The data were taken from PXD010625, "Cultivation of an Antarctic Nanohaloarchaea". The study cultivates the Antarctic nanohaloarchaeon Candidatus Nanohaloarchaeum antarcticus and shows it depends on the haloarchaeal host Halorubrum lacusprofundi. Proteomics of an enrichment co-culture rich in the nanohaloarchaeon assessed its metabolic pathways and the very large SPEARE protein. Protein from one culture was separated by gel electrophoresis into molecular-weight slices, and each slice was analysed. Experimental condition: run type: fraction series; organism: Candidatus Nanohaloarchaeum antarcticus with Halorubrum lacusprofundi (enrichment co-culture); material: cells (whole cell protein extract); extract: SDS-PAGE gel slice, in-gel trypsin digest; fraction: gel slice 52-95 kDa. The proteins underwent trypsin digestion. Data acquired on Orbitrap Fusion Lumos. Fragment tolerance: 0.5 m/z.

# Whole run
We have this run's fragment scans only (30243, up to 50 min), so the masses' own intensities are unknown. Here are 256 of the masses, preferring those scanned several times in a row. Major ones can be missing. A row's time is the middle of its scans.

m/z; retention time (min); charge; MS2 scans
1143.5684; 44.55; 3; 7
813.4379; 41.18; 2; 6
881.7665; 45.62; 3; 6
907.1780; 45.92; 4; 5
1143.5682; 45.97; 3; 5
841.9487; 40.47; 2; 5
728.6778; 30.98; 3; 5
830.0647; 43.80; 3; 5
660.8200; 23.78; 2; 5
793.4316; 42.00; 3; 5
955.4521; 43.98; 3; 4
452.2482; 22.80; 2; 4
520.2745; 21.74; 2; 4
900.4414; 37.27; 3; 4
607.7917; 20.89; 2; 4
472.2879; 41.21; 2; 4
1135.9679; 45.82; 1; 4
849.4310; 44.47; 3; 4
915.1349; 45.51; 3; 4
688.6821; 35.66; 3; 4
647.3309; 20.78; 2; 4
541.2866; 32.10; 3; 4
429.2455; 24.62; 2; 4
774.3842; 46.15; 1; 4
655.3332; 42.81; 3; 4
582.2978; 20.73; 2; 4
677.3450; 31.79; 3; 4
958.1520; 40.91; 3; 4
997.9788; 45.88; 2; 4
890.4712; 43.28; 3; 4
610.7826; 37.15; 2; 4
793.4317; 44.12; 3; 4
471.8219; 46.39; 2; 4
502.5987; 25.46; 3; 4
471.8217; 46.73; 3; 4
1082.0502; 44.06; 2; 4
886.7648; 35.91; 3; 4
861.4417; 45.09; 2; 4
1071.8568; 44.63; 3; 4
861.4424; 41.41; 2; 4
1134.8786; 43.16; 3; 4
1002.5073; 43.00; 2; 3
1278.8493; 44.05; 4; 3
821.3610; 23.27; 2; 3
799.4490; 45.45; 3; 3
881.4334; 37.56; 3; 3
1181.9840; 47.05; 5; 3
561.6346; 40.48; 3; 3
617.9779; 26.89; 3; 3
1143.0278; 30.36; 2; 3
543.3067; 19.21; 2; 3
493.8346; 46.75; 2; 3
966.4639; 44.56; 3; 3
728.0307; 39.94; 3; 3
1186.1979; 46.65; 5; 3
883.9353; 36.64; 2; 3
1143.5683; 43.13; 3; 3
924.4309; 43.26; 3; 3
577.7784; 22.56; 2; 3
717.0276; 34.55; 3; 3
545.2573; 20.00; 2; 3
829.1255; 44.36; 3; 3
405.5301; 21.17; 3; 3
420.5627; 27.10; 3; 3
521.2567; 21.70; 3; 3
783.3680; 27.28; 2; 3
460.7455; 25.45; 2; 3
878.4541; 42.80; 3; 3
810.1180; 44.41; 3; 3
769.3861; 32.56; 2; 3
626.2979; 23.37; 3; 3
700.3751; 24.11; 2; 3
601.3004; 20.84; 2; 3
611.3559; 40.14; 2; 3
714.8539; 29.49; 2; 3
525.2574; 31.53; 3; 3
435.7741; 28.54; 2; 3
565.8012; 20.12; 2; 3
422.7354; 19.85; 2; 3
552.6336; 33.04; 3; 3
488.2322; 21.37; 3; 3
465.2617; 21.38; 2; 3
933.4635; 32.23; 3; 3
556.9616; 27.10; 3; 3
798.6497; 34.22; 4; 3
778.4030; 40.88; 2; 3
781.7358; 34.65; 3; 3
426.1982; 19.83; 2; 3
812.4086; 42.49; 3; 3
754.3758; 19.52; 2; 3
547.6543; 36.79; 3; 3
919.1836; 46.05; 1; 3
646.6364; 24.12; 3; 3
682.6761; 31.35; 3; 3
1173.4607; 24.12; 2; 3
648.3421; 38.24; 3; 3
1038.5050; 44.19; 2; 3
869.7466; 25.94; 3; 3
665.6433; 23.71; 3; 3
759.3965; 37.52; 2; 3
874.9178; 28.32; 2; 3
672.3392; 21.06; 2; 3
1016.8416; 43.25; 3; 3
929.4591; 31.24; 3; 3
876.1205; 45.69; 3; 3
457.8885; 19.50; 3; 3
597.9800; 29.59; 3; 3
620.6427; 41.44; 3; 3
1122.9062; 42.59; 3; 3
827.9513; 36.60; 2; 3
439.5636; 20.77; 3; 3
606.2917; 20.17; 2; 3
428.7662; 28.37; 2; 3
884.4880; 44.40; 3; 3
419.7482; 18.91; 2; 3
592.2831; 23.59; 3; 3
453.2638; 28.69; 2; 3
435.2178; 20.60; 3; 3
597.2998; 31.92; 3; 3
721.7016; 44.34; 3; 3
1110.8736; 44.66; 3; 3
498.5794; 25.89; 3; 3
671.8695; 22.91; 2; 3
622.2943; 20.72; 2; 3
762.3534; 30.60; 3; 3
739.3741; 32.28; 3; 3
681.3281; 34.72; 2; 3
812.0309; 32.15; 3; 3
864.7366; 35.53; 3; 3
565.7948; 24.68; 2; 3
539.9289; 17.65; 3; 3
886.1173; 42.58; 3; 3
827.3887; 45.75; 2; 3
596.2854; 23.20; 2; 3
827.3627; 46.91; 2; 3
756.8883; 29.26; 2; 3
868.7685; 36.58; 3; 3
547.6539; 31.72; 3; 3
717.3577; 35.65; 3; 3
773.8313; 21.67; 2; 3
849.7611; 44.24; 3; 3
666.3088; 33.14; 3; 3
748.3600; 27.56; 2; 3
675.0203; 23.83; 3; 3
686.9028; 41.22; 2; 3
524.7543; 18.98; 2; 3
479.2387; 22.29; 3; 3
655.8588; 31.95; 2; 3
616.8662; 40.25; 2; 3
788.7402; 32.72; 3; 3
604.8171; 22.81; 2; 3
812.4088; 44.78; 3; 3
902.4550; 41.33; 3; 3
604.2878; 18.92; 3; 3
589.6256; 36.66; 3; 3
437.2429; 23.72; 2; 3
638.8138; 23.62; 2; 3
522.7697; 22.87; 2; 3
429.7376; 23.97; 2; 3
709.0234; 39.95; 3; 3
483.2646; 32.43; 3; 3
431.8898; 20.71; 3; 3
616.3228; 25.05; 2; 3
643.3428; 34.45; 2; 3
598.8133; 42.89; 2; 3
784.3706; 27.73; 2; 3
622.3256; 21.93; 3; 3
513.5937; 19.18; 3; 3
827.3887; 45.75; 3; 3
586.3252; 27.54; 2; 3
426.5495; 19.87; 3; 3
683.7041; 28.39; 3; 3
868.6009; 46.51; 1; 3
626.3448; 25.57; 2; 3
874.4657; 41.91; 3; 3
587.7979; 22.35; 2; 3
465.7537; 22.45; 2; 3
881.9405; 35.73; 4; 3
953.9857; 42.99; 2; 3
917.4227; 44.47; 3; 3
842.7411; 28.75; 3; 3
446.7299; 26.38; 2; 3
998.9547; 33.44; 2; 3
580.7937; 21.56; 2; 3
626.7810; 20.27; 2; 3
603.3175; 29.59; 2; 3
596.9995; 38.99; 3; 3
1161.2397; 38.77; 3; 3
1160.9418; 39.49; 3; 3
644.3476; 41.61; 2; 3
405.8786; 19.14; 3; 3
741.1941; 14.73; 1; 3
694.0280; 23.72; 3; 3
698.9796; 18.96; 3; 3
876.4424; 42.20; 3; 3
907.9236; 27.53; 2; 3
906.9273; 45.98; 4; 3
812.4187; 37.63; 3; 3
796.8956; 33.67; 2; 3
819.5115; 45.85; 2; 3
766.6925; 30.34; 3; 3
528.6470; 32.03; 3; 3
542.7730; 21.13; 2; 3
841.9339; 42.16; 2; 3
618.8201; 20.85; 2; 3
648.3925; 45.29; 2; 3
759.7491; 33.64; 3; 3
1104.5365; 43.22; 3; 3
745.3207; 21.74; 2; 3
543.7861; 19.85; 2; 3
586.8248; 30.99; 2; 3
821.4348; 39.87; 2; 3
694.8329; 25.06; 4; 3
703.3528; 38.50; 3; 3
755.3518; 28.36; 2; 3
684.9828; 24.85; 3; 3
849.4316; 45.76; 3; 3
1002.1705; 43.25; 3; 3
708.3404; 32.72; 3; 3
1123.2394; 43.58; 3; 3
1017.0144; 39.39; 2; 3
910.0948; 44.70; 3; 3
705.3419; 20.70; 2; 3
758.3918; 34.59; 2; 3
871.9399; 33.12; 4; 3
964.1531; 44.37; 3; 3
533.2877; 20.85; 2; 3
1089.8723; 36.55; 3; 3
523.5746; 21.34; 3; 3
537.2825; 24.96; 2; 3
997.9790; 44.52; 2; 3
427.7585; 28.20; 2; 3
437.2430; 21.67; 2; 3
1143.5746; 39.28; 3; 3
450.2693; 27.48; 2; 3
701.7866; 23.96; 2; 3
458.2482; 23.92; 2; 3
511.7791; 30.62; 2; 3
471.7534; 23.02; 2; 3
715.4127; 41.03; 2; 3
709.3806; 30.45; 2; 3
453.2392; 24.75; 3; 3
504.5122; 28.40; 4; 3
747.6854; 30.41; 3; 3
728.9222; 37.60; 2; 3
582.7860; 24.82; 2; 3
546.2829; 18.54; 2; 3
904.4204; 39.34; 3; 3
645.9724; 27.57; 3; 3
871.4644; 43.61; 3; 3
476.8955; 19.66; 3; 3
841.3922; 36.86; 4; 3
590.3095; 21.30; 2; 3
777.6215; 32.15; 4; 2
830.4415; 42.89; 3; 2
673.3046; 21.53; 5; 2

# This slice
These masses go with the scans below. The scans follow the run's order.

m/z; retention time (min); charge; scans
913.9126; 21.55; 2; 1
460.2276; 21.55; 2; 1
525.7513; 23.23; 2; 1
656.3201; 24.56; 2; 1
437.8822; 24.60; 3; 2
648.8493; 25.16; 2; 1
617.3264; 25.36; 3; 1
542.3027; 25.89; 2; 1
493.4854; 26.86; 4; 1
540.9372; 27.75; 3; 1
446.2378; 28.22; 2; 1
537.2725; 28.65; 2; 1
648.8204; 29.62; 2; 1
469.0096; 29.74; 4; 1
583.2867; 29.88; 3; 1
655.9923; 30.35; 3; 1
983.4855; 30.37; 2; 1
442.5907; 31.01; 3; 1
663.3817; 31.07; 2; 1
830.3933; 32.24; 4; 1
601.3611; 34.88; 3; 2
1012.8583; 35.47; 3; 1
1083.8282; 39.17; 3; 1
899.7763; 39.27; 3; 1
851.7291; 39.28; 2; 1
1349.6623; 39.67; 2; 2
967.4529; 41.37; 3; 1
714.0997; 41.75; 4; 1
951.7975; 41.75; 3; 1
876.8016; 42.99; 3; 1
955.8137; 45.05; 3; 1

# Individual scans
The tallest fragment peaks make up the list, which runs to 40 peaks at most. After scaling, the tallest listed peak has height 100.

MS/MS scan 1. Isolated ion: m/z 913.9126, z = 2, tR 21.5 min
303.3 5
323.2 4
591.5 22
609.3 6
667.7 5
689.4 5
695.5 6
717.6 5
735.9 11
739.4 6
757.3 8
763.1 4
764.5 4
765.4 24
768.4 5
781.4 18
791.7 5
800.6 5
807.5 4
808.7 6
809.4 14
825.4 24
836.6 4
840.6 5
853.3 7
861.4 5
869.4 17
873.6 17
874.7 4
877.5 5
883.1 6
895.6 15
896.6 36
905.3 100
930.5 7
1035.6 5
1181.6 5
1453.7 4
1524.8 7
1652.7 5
Fragment ions: 303.3 y2, 591.5 y9^2, 689.4 y5, 735.9 y12^2, 757.3 b7-H2O, 905.3 prec-H2O^2, 1035.6 y8-NH3, 1181.6 y9, 1453.7 y12-NH3, 1524.8 b13, 1652.7 b14
Assignment: QVESSDEYAETREQR
Est. probability: 80%

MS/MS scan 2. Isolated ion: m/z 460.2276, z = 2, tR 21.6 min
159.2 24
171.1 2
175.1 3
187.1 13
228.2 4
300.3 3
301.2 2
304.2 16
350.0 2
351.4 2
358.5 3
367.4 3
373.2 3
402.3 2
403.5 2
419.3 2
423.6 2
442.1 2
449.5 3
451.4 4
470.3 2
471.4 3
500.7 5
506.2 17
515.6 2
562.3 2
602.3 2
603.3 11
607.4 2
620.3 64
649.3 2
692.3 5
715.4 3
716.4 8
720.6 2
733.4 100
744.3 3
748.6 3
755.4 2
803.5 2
Fragment ions: 159.2 a2, 175.1 y1, 187.1 b2, 300.3 b3, 304.2 y2, 367.4 y6^2, 419.3 y3, 451.4 prec-H2O^2, 506.2 y4, 602.3 y5-H2O, 603.3 y5-NH3, 620.3 y5, 715.4 y6-H2O, 716.4 y6-NH3, 733.4 y6
Assignment: SVINSDER
Est. probability: 99%

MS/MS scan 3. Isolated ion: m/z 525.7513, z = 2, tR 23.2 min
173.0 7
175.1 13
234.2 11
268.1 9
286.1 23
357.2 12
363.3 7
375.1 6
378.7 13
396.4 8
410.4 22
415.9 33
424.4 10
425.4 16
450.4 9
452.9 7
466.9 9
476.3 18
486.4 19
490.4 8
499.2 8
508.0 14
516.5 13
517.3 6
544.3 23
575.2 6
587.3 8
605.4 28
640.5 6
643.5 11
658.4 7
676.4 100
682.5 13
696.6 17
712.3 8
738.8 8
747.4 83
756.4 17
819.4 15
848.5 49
Fragment ions: 175.1 a2, 234.2 y2, 286.1 b3-H2O, 357.2 b4-H2O, 363.3 y3, 375.1 b4, 415.9 y8-H2O^2, 476.3 y4, 575.2 b6, 587.3 y5-H2O, 605.4 y5, 658.4 y6-H2O, 676.4 y6, 747.4 y7, 848.5 y8
Assignment: DSTAAELESK
Est. probability: 99%

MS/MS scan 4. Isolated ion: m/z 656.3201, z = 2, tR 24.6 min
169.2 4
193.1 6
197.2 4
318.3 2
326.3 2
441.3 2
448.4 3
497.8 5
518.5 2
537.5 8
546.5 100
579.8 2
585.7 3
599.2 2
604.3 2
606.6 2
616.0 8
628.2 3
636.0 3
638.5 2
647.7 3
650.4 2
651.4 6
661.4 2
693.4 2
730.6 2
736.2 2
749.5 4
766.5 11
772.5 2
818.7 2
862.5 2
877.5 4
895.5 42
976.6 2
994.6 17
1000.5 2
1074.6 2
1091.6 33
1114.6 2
Fragment ions: 193.1 a2, 318.3 b3, 448.4 y7^2, 497.8 y8^2, 537.5 y9-H2O^2 or y4, 546.5 y9^2, 628.2 y10^2, 651.4 y5, 661.4 b6, 749.5 y6-NH3, 766.5 y6, 862.5 b8, 877.5 y7-H2O, 895.5 y7, 976.6 y8-H2O, 994.6 y8, 1091.6 y9
Assignment: GYPVEDNSKFR
Est. probability: 99%

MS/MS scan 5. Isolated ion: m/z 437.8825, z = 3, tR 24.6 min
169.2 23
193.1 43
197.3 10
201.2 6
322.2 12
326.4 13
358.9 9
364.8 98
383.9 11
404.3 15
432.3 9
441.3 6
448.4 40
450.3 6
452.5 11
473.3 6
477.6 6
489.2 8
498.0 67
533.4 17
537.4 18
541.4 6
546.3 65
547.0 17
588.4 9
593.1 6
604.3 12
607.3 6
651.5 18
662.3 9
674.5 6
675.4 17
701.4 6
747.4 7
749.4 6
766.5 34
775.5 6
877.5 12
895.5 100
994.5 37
The same neutral mass as scan 4, in a different charge state and at about the same time. Shared peaks include scan 4's y5, y6, y7, y7^2, y8 and y8^2.
Fragment ions: 193.1 a2, 322.2 y2, 326.4 y5^2, 364.8 y9^3, 383.9 y6^2, 448.4 y7^2, 450.3 y3, 498.0 y8^2, 537.4 y4, 546.3 b5 or y9^2, 651.5 y5, 749.4 y6-NH3, 766.5 y6, 775.5 b7, 877.5 y7-H2O, 895.5 y7, 994.5 y8
Assignment: GYPVEDNSKFR
Est. probability: 99%

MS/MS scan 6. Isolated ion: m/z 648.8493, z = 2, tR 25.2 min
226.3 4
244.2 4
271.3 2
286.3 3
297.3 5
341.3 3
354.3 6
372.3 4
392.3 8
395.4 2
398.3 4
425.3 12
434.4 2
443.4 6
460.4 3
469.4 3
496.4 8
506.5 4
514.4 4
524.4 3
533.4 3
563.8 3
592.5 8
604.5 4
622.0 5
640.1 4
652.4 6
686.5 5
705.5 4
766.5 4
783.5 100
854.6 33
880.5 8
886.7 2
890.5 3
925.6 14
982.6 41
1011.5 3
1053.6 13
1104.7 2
Fragment ions: 226.3 b3-H2O, 244.2 b3, 271.3 y2-NH3, 297.3 b4-H2O, 354.3 b5-H2O, 392.3 y7^2, 425.3 b6-H2O, 460.4 y4, 496.4 b7-H2O, 514.4 b7, 640.1 prec-H2O^2, 686.5 y6, 766.5 y7-NH3, 783.5 y7, 854.6 y8, 890.5 b11-H2O, 925.6 y9, 982.6 y10, 1053.6 y11, 1104.7 b13-H2O
Assignment: AATAGAAPPEATIR
Est. probability: 99%

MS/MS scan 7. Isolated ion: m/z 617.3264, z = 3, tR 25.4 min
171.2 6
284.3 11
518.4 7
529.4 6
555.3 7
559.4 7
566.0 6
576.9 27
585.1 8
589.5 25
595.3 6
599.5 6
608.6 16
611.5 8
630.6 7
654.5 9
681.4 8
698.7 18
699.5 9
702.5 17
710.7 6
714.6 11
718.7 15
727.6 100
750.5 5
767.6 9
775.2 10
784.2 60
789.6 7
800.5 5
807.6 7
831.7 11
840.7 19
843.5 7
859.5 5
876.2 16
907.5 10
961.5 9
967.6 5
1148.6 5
Fragment ions: 171.2 b2, 284.3 b3, 559.4 y5, 599.5 b6-H2O, 608.6 y12-H2O^2, 611.5 prec-H2O^3, 698.7 y13^2, 718.7 y14-H2O^2, 727.6 y14^2, 750.5 y7-NH3, 767.6 y7, 784.2 y15^2, 831.7 y16-H2O^2, 840.7 y16^2, 843.5 b17-H2O^2, 876.2 y17^2, 961.5 y9
Assignment: VAIIGYGSQGHAHANNLK
Est. probability: 99%

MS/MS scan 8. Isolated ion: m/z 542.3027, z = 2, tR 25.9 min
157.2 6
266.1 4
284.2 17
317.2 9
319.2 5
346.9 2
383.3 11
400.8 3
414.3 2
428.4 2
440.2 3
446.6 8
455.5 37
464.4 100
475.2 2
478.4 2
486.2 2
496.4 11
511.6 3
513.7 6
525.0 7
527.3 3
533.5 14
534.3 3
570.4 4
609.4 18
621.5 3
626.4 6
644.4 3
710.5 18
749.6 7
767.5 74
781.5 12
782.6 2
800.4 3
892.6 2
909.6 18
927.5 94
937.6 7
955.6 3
Fragment ions: 157.2 b2, 266.1 y2-H2O, 284.2 y2, 317.2 b3, 383.3 y3, 455.5 y8-H2O^2, 464.4 y8^2, 475.2 b5, 478.4 y4-H2O, 496.4 y4, 533.5 prec-H2O^2, 570.4 b6-H2O, 609.4 y5, 710.5 y6, 749.6 y7-H2O, 767.5 y7, 800.4 b8, 909.6 y8-H2O or a9, 927.5 y8, 937.6 b9
Assignment: GVC[Carbamidomethyl]GTILVHK
Est. probability: 99%

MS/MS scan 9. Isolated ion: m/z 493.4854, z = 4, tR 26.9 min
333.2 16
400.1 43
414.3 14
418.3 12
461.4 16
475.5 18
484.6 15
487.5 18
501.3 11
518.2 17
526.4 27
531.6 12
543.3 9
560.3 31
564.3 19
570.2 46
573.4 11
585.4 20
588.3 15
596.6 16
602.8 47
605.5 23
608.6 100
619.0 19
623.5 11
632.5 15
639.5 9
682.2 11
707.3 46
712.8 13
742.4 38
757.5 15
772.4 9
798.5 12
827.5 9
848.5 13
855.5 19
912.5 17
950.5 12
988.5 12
Fragment ions: 400.1 y4, 418.3 y7^2, 526.4 y9^2, 543.3 y5-NH3, 560.3 y5, 570.2 y15^3, 608.6 y16^3, 619.0 y11^2, 623.5 b11-H2O^2, 632.5 b11^2, 707.3 y6, 848.5 b7, 950.5 y8
Assignment: FDDRVTNATDKFC[Carbamidomethyl]PGAR with an M+1 precursor
Est. probability: 99%

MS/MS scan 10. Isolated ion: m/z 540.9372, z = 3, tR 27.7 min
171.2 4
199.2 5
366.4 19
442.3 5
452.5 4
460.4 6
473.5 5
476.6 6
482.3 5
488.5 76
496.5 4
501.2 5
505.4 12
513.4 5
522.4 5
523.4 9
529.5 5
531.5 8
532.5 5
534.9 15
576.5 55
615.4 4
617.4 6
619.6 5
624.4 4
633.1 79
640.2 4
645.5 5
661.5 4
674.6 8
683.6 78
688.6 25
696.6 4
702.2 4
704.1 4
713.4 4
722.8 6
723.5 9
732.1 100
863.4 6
Fragment ions: 366.4 y6^2, 460.4 y3, 488.5 y13^3, 505.4 y8^2, 523.4 b6-H2O, 534.9 prec-H2O^3, 576.5 y10^2, 633.1 y11^2, 683.6 y12^2, 713.4 y6-H2O, 732.1 y13^2
Assignment: GTPTLAAYDVGDRER
Est. probability: 99%

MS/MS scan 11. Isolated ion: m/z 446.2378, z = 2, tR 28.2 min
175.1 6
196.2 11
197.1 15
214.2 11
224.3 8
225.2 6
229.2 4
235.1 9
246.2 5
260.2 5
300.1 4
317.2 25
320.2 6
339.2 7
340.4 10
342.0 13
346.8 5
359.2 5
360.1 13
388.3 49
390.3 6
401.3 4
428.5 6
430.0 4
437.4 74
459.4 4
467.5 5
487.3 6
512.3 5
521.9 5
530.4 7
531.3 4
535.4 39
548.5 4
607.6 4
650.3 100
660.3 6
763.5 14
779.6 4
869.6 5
Fragment ions: 175.1 y1, 214.2 a2, 224.3 b2-H2O, 229.2 y2-NH3, 246.2 y2, 300.1 y3-NH3, 317.2 y3, 339.2 b3-H2O, 388.3 y4, 437.4 prec-H2O^2, 487.3 b4-NH3, 535.4 y5, 650.3 y6, 763.5 y7
Assignment: QLDFAAAR
Est. probability: 99%

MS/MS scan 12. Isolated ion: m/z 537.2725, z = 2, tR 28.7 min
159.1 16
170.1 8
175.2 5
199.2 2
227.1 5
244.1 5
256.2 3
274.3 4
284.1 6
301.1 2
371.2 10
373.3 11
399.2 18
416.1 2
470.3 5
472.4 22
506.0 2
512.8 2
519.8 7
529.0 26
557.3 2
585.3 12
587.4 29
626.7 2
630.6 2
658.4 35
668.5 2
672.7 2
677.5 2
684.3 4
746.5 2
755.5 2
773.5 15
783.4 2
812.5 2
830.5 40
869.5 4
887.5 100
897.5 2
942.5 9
Fragment ions: 175.2 y1, 227.1 b2-NH3, 244.1 b2, 256.2 y2-H2O, 274.3 y2, 284.1 b3-NH3, 301.1 b3, 373.3 y3, 399.2 b4-NH3, 416.1 b4, 470.3 b5-NH3, 472.4 y4, 585.3 b6-NH3, 587.4 y5, 658.4 y6, 684.3 b7-NH3, 755.5 y7-H2O, 773.5 y7, 783.4 b8-NH3, 812.5 y8-H2O, 830.5 y8, 869.5 y9-H2O, 887.5 y9
Assignment: WGGDADVVVR
Est. probability: 99%

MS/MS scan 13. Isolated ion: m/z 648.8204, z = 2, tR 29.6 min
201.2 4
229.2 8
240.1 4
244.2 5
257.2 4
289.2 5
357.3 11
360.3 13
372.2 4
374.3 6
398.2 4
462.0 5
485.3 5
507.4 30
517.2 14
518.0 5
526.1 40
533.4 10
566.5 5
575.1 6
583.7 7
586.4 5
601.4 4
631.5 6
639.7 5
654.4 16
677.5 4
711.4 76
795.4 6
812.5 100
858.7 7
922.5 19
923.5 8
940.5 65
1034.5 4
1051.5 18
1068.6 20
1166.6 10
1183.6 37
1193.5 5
Fragment ions: 201.2 a2, 229.2 b2, 289.2 y2, 357.3 b3, 360.3 y3, 485.3 b4, 507.4 y4, 526.1 y9-H2O^2, 586.4 b5, 654.4 y5, 711.4 y6, 795.4 y7-NH3, 812.5 y7, 922.5 y8-H2O, 940.5 y8, 1051.5 y9-NH3, 1068.6 y9, 1166.6 y10-NH3, 1183.6 y10
Assignment: IDQQTGFFANR
Est. probability: 99%

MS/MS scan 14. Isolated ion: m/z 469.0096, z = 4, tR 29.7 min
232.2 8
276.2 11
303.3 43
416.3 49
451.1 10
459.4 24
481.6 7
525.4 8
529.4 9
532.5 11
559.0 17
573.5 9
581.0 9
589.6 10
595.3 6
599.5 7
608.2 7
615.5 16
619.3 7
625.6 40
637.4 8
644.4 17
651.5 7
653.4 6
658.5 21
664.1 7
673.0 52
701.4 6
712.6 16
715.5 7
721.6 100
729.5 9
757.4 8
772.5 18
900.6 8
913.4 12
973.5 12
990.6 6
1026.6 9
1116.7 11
Fragment ions: 232.2 y2, 276.2 a3, 303.3 y3, 416.3 y4, 451.1 y8^2, 481.6 y13^3, 529.4 y5 or b5, 559.0 y10^2, 573.5 y15^3, 599.5 b11-H2O^2, 615.5 y11^2, 644.4 b6, 658.5 y6, 673.0 y12^2 or b12^2, 712.6 y13-H2O^2, 721.6 y13^2, 729.5 b13^2 or a7, 757.4 b7, 772.5 y7, 900.6 y8, 973.5 b9, 1116.7 y10
Assignment: GVFKPDISEKNELLAGR
Est. probability: 99%

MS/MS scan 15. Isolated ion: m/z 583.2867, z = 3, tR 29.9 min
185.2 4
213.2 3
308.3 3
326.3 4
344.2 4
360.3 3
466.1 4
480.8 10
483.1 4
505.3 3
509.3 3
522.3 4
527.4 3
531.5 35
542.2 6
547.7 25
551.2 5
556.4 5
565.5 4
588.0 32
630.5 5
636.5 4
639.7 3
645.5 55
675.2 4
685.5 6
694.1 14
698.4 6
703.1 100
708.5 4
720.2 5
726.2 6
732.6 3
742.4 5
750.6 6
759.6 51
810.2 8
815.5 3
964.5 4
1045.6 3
Fragment ions: 213.2 b2-H2O, 344.2 b3, 360.3 y3, 480.8 y8^2, 531.5 y9^2, 588.0 y10^2, 645.5 y11^2, 703.1 y12^2, 742.4 y6-H2O, 759.6 y13^2, 810.2 y14^2
Assignment: ETLDDLTTVERDANR
Est. probability: 99%

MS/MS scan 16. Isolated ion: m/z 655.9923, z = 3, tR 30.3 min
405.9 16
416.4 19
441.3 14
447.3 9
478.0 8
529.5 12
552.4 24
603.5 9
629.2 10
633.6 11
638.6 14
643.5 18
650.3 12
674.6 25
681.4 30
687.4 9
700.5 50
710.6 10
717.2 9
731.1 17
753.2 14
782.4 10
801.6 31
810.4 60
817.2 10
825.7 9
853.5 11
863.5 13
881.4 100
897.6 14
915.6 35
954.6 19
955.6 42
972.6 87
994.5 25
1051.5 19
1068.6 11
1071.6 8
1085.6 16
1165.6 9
Fragment ions: 405.9 b7^2, 416.4 y4, 441.3 b8^2, 478.0 y10-H2O^2, 529.5 y5, 552.4 b5, 643.5 y6 or y13^2, 650.3 prec-H2O^3, 681.4 b6, 700.5 y7, 710.6 b14-H2O^2, 782.4 a7, 801.6 y8, 810.4 b7, 863.5 b8-H2O, 881.4 b8, 897.6 y9-H2O, 915.6 y9, 954.6 y10-H2O, 955.6 y10-NH3, 972.6 y10, 994.5 b9, 1051.5 b10, 1068.6 y11-NH3, 1085.6 y11, 1165.6 b11
Assignment: HADEVEEALGNTGNIAVAR
Est. probability: 99%

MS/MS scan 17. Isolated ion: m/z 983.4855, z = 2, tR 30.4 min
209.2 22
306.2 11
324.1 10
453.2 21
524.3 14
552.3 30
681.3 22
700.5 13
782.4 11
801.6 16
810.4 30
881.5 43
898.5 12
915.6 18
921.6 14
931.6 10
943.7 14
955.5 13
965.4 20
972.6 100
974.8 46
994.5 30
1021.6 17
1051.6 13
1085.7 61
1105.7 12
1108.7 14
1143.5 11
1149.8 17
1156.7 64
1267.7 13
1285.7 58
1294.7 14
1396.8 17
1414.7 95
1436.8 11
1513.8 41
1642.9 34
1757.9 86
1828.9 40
The same neutral mass as scan 16, at another charge and at about the same time. Recurring here: that scan's b8, b9, b10, y7, y8, y9, y10 and y11.
Fragment ions: 209.2 b2, 306.2 b3-H2O, 324.1 b3, 453.2 b4, 524.3 a5, 552.3 b5, 681.3 b6, 700.5 y7, 782.4 a7, 801.6 y8, 810.4 b7, 881.5 b8, 898.5 y9-NH3, 915.6 y9, 955.5 y10-NH3, 972.6 y10, 974.8 prec-H2O^2, 994.5 b9, 1051.6 b10, 1085.7 y11, 1156.7 y12, 1267.7 y13-H2O, 1285.7 y13, 1396.8 y14-H2O, 1414.7 y14, 1513.8 y15, 1642.9 y16, 1757.9 y17, 1828.9 y18
Assignment: HADEVEEALGNTGNIAVAR
Est. probability: 99%

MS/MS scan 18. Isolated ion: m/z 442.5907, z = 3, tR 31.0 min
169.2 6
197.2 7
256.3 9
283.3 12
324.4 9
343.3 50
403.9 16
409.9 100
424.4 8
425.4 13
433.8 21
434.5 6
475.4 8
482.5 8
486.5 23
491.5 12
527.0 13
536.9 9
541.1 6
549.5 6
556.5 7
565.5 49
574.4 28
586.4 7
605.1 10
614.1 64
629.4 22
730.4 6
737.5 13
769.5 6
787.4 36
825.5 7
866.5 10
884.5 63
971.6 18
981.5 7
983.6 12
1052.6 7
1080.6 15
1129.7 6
Fragment ions: 169.2 a2, 197.2 b2, 343.3 y3, 409.9 y11^3, 424.4 a5, 486.5 y8^2, 536.9 y9^2, 541.1 b10^2, 556.5 y10-H2O^2, 565.5 y10^2, 605.1 y11-H2O^2, 614.1 y11^2, 737.5 b7-H2O, 971.6 y8, 983.6 b9, 1080.6 b10, 1129.7 y10
Assignment: VPGTPFRLDPVK
Est. probability: 99%

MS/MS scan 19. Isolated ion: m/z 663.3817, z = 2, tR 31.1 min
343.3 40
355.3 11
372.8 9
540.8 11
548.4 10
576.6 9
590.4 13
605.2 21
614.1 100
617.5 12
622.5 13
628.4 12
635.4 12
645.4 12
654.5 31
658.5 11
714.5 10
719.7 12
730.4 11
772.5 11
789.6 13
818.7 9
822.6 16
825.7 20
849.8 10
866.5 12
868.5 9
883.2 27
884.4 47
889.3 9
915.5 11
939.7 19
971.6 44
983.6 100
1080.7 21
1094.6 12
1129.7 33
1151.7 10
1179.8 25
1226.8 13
The same neutral mass as scan 18, in a different charge state and at about the same time. Recurring here: that scan's b9, b10, y3, y8, y10 and y11^2.
Fragment ions: 343.3 y3, 355.3 b4, 590.4 b11^2, 614.1 y11^2, 654.5 prec-H2O^2, 868.5 b8, 971.6 y8, 983.6 b9, 1080.7 b10, 1129.7 y10, 1151.7 a11, 1179.8 b11, 1226.8 y11
Assignment: VPGTPFRLDPVK
Est. probability: 99%

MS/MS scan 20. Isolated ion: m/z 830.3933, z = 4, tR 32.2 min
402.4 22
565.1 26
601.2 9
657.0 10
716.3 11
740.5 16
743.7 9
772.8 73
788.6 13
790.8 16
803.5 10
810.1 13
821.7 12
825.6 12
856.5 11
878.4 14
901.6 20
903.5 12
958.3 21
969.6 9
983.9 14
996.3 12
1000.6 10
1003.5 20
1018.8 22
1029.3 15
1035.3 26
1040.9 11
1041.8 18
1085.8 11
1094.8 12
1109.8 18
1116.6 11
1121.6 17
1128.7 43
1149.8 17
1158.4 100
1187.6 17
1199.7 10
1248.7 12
Fragment ions: 402.4 y3, 565.1 y10^2, 601.2 b6-NH3, 657.0 y12^2, 772.8 y21^3, 788.6 y7, 903.5 y8, 958.3 y27^3, 983.9 y18^2, 1109.8 y20^2, 1128.7 y10, 1158.4 y21^2, 1199.7 y11
Assignment: TDDDGNATTIPHDNGGYFDLAPKDLASDVRK
Est. probability: 90%

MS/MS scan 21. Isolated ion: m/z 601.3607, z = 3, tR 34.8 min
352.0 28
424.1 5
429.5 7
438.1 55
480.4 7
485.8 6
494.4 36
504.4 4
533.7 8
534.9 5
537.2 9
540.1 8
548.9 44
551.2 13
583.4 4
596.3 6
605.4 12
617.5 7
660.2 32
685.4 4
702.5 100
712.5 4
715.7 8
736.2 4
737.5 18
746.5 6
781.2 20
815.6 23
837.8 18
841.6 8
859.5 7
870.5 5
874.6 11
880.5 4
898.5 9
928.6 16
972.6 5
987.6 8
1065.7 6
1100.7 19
Fragment ions: 352.0 y6^2, 438.1 b8^2, 494.4 b9^2, 551.2 b10^2, 605.4 y5, 660.2 y12^2, 685.4 y6-NH3, 702.5 y6, 712.5 b13-H2O^2, 737.5 b7, 781.2 y14^2, 815.6 y7, 837.8 y15^2, 874.6 b8, 928.6 y8, 987.6 b9, 1065.7 y9, 1100.7 b10
Assignment: KLLEPGVHLIPPFVSR
Est. probability: 99%

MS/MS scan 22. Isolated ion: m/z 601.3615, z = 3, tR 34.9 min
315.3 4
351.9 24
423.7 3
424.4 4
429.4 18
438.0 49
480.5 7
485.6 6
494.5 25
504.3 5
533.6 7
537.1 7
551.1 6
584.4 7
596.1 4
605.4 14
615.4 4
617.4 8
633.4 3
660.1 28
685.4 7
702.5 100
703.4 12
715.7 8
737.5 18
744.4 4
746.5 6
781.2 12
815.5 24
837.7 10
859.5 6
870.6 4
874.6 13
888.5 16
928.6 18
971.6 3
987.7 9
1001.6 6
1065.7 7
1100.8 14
The same precursor as scan 21 and at about the same time. The peaks in common include scan 21's y6, y6^2, y7, y8, y9, y12^2, y14^2 and y15^2.
Fragment ions: 351.9 y6^2, 438.0 b8^2, 494.5 b9^2, 533.6 y9^2, 551.1 b10^2, 605.4 y5, 660.1 y12^2, 685.4 y6-NH3, 702.5 y6, 703.4 y6 isotope, 715.7 y13-H2O^2, 737.5 b7, 781.2 y14^2, 815.5 y7, 837.7 y15^2, 874.6 b8, 928.6 y8, 987.7 b9, 1065.7 y9, 1100.8 b10
Assignment: KLLEPGVHLIPPFVSR
Est. probability: 99%

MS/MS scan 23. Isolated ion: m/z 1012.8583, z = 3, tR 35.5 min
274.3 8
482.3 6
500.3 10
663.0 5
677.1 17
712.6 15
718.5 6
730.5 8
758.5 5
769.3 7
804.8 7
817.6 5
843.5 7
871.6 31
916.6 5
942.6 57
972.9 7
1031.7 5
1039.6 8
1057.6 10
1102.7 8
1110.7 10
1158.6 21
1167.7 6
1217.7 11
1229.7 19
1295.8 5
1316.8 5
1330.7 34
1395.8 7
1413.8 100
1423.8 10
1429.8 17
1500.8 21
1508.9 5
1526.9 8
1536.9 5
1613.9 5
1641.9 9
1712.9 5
Fragment ions: 274.3 y2, 500.3 y4-H2O, 677.1 b13^2, 712.6 b14^2, 730.5 y6, 769.3 b15^2, 804.8 b16^2, 871.6 b7 or y17^2, 942.6 y8, 1039.6 b9 or y9-H2O, 1057.6 y9, 1110.7 b10, 1158.6 y10, 1167.7 b11, 1229.7 y11, 1295.8 b12, 1330.7 y12, 1395.8 a14, 1413.8 y27^2, 1423.8 b14, 1429.8 y13, 1500.8 y14, 1508.9 a15, 1536.9 b15, 1613.9 y15
Assignment: LPREEFVPAAGQGAIAVTATDPDVIEDVR
Est. probability: 99%

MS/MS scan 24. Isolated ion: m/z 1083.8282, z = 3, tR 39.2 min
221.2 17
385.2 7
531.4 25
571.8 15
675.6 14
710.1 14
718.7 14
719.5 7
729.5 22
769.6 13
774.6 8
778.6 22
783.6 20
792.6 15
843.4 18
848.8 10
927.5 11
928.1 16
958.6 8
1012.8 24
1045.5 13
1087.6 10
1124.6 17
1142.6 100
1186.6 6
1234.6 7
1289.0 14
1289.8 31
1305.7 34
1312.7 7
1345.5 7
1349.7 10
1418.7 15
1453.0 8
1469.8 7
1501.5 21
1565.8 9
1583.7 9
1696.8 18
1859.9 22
Fragment ions: 221.2 a2, 385.2 b4-H2O, 531.4 y5, 571.8 y11^2, 710.1 y13^2, 729.5 y7, 774.6 y14-H2O^2, 783.6 y14^2, 843.4 y8, 958.6 y9, 1045.5 y10, 1124.6 y11-H2O or y20-H2O^2, 1142.6 y11, 1305.7 y12, 1418.7 y13, 1453.0 y26^2, 1501.5 y27^2, 1565.8 y14
Assignment: TFPGTEGMYTLHFDSFLYPSDNPTPEASK
Est. probability: 90%

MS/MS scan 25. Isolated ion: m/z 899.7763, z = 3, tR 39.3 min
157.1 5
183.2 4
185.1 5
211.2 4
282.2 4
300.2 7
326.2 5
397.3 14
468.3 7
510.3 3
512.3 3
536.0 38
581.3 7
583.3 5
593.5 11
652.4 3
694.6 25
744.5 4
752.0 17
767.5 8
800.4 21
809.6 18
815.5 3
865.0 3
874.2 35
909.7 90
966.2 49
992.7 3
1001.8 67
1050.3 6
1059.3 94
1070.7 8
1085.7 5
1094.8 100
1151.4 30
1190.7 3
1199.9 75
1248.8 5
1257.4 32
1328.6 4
Fragment ions: 185.1 b2, 282.2 b3-H2O, 300.2 b3, 397.3 b4, 510.3 b5, 536.0 y10^2, 581.3 b6, 583.3 y16^3, 593.5 y11^2, 694.6 y13^2, 744.5 y7, 752.0 y14^2, 767.5 b8, 800.4 y23^3 or y15-H2O^2, 809.6 y15^2, 815.5 y8, 865.0 y16-H2O^2, 874.2 y16^2, 909.7 y17^2, 966.2 y18^2, 992.7 y19-H2O^2, 1001.8 y19^2, 1050.3 y20-H2O^2, 1059.3 y20^2, 1070.7 y10, 1085.7 y21-H2O^2, 1094.8 y21^2, 1151.4 y22^2, 1190.7 y23-H2O^2, 1199.9 y23^2, 1257.4 y24^2
Assignment: AIDPLADALAEDDSDDVRAAAGWALR
Est. probability: 99%

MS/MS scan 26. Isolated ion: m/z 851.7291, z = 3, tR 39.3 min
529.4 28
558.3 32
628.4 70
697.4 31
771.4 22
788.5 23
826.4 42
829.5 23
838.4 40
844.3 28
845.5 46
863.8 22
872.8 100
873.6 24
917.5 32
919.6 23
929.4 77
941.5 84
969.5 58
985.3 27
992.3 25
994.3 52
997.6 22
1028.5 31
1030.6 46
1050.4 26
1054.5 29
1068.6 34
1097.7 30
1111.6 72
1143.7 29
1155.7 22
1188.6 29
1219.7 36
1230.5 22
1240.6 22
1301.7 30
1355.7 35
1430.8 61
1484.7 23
Fragment ions: 529.4 b4, 628.4 b5, 697.4 y5, 826.4 y6, 838.4 b7, 845.5 prec-H2O^3, 863.8 b15^2, 919.6 b16-H2O^2, 941.5 y7, 969.5 b8, 1054.5 y8, 1068.6 b9, 1111.6 y9, 1240.6 y10, 1355.7 y11, 1484.7 y12
Assignment: DIYHVPLMVEDEGLDEYVMER with an M+1 precursor
Est. probability: 99%

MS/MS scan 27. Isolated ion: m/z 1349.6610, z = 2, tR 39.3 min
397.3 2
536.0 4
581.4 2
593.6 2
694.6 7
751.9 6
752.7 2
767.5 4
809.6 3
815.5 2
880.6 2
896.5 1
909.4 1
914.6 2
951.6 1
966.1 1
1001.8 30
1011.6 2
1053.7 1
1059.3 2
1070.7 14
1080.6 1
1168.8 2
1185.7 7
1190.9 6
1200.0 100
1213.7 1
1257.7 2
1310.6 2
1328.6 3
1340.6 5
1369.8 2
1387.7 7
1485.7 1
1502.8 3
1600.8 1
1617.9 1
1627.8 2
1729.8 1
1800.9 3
Fragment ions: 397.3 b4, 581.4 b6, 694.6 y13^2, 751.9 y14^2, 767.5 b8, 809.6 y15^2, 815.5 y8, 880.6 b9, 1001.8 y19^2, 1070.7 y10, 1080.6 b11, 1185.7 y11, 1200.0 y23^2, 1369.8 y13-H2O, 1387.7 y13, 1502.8 y14, 1627.8 b16, 1800.9 y17-NH3
Assignment: AIDPLADALAEDDSDDVRAAAGWALR with an M+1 precursor
Est. probability: 99%

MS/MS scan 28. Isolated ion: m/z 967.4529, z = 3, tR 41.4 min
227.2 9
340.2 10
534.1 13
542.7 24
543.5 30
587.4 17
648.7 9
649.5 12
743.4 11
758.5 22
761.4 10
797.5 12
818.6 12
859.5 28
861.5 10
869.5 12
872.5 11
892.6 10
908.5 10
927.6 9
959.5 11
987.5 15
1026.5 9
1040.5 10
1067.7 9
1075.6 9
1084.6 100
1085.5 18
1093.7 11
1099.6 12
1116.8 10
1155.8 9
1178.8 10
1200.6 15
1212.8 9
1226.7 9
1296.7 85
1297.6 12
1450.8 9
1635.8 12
Fragment ions: 587.4 y5, 743.4 b7-H2O, 758.5 y7, 761.4 b7, 818.6 y15^2, 859.5 y8, 987.5 y9, 1084.6 y10, 1085.5 y10 isotope, 1296.7 y12, 1297.6 y12 isotope, 1635.8 y15
Assignment: GNEMTEVIEDFPELPDPQTGNPLMAR
Est. probability: 90%

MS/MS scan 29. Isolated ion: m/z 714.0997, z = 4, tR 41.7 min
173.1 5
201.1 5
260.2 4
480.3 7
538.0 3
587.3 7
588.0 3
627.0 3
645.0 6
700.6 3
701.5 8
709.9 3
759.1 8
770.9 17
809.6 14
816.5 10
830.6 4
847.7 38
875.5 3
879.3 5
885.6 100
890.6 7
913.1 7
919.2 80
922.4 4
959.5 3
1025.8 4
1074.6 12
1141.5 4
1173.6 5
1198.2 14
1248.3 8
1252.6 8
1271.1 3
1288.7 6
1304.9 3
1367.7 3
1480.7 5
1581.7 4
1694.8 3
Fragment ions: 173.1 a2, 201.1 b2, 260.2 y2, 480.3 y8^2, 538.0 y9^2, 645.0 y11^2, 701.5 y12^2, 709.9 prec-H2O^4, 759.1 y13^2, 770.9 y19^3, 816.5 y14^2, 830.6 y7, 847.7 y21^3 or b7, 885.6 y22^3, 919.2 y23^3, 959.5 y8, 1074.6 y9, 1173.6 y10, 1288.7 y11
Assignment: VTLDDFRDLFDDLDVDEGVREELK
Est. probability: 99%

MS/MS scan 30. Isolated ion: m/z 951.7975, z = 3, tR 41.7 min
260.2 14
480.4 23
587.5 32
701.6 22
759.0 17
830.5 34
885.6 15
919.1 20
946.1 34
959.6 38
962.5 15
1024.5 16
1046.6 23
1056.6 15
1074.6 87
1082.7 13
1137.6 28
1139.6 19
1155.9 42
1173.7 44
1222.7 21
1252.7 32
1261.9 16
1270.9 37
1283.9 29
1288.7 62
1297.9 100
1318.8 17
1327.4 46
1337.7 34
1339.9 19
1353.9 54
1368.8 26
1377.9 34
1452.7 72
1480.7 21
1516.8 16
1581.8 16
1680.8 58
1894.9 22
Same neutral mass as scan 29, at another charge and at about the same time. The peaks in common include scan 29's y8, y8^2, y9, y10, y11, y12^2, y13^2 and y23^3.
Fragment ions: 260.2 y2, 480.4 y8^2, 587.5 y10^2, 701.6 y12^2, 759.0 y13^2, 830.5 y7, 919.1 y23^3, 946.1 prec-H2O^3, 959.6 y8, 962.5 b8, 1056.6 y9-H2O, 1074.6 y9, 1155.9 y19^2, 1173.7 y10, 1222.7 b10, 1261.9 y21-H2O^2 or y21-NH3^2, 1270.9 y21^2, 1288.7 y11, 1297.9 b22^2, 1327.4 y22^2, 1337.7 b11, 1368.8 y23-H2O^2, 1377.9 y23^2, 1452.7 b12, 1516.8 y13, 1680.8 b14, 1894.9 b16
Assignment: VTLDDFRDLFDDLDVDEGVREELK
Est. probability: 99%

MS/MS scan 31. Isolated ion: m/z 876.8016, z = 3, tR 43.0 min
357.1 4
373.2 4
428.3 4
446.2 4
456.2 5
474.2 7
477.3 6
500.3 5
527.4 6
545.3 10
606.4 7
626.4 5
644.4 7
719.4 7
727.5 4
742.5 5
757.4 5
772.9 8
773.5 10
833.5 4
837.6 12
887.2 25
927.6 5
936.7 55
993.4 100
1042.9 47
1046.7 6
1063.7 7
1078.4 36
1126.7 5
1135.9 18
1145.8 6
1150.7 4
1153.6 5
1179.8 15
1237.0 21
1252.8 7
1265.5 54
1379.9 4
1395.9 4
Fragment ions: 446.2 a5, 456.2 b5-H2O, 474.2 b5, 477.3 y4, 527.4 b6-H2O, 545.3 b6, 606.4 y5, 626.4 b7-H2O, 644.4 b7, 719.4 y6, 742.5 b15^2, 757.4 b8, 772.9 y14^2, 837.6 y15^2, 887.2 y16^2, 936.7 y17^2, 993.4 y18^2, 1042.9 y19^2, 1046.7 y9, 1078.4 y20^2, 1126.7 y21-H2O^2, 1135.9 y21^2, 1145.8 y10, 1237.0 y23^2, 1265.5 y24^2
Assignment: VGDSDAVIVVEGRADVLTLLEC[Carbamidomethyl]GIK
Est. probability: 99%

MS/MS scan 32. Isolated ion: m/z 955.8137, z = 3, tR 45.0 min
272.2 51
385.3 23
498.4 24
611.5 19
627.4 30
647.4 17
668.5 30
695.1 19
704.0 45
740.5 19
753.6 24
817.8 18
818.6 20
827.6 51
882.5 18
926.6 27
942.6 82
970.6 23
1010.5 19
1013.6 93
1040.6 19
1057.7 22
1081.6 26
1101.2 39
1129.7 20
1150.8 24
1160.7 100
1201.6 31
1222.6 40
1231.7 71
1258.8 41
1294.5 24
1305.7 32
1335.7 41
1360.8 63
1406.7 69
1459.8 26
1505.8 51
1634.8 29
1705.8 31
Fragment ions: 272.2 y2, 385.3 y3, 498.4 y4, 627.4 y5, 647.4 b6-H2O, 668.5 b12^2, 695.1 b13-H2O^2, 704.0 b13^2, 740.5 y6, 753.6 b14^2, 817.8 b15^2, 827.6 y7, 942.6 y8, 1013.6 y9, 1057.7 y19^2, 1101.2 y20^2, 1150.8 y21^2, 1160.7 y10, 1201.6 y22^2, 1222.6 b11, 1231.7 y11, 1258.8 y23^2, 1294.5 y24^2, 1335.7 b12, 1360.8 y12, 1406.7 b13, 1459.8 y13, 1505.8 b14, 1634.8 b15, 1705.8 b16
Assignment: DYADTVSGREQLAVEAFADSLELIPR
Est. probability: 99%

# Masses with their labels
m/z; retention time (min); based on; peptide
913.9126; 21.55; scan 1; QVESSDEYAETREQR (uncertain)
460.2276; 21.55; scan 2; SVINSDER
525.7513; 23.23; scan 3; DSTAAELESK
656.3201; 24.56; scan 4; GYPVEDNSKFR
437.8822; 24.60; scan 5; GYPVEDNSKFR
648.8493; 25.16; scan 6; AATAGAAPPEATIR
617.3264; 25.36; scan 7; VAIIGYGSQGHAHANNLK
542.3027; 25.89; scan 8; GVC[Carbamidomethyl]GTILVHK
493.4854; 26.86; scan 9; FDDRVTNATDKFC[Carbamidomethyl]PGAR with an M+1 precursor
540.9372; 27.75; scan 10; GTPTLAAYDVGDRER
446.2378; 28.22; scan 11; QLDFAAAR
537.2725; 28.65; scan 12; WGGDADVVVR
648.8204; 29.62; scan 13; IDQQTGFFANR
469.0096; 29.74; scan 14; GVFKPDISEKNELLAGR
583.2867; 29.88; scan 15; ETLDDLTTVERDANR
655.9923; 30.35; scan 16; HADEVEEALGNTGNIAVAR
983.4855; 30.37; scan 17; HADEVEEALGNTGNIAVAR
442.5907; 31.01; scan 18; VPGTPFRLDPVK
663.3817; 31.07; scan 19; VPGTPFRLDPVK
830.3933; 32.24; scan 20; TDDDGNATTIPHDNGGYFDLAPKDLASDVRK
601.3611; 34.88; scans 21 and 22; KLLEPGVHLIPPFVSR
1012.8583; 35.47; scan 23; LPREEFVPAAGQGAIAVTATDPDVIEDVR
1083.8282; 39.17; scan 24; TFPGTEGMYTLHFDSFLYPSDNPTPEASK
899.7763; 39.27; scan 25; AIDPLADALAEDDSDDVRAAAGWALR
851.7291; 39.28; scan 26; DIYHVPLMVEDEGLDEYVMER with an M+1 precursor
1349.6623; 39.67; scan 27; AIDPLADALAEDDSDDVRAAAGWALR with an M+1 precursor
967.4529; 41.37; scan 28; GNEMTEVIEDFPELPDPQTGNPLMAR
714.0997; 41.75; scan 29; VTLDDFRDLFDDLDVDEGVREELK
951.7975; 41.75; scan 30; VTLDDFRDLFDDLDVDEGVREELK
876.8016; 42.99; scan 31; VGDSDAVIVVEGRADVLTLLEC[Carbamidomethyl]GIK
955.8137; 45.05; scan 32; DYADTVSGREQLAVEAFADSLELIPR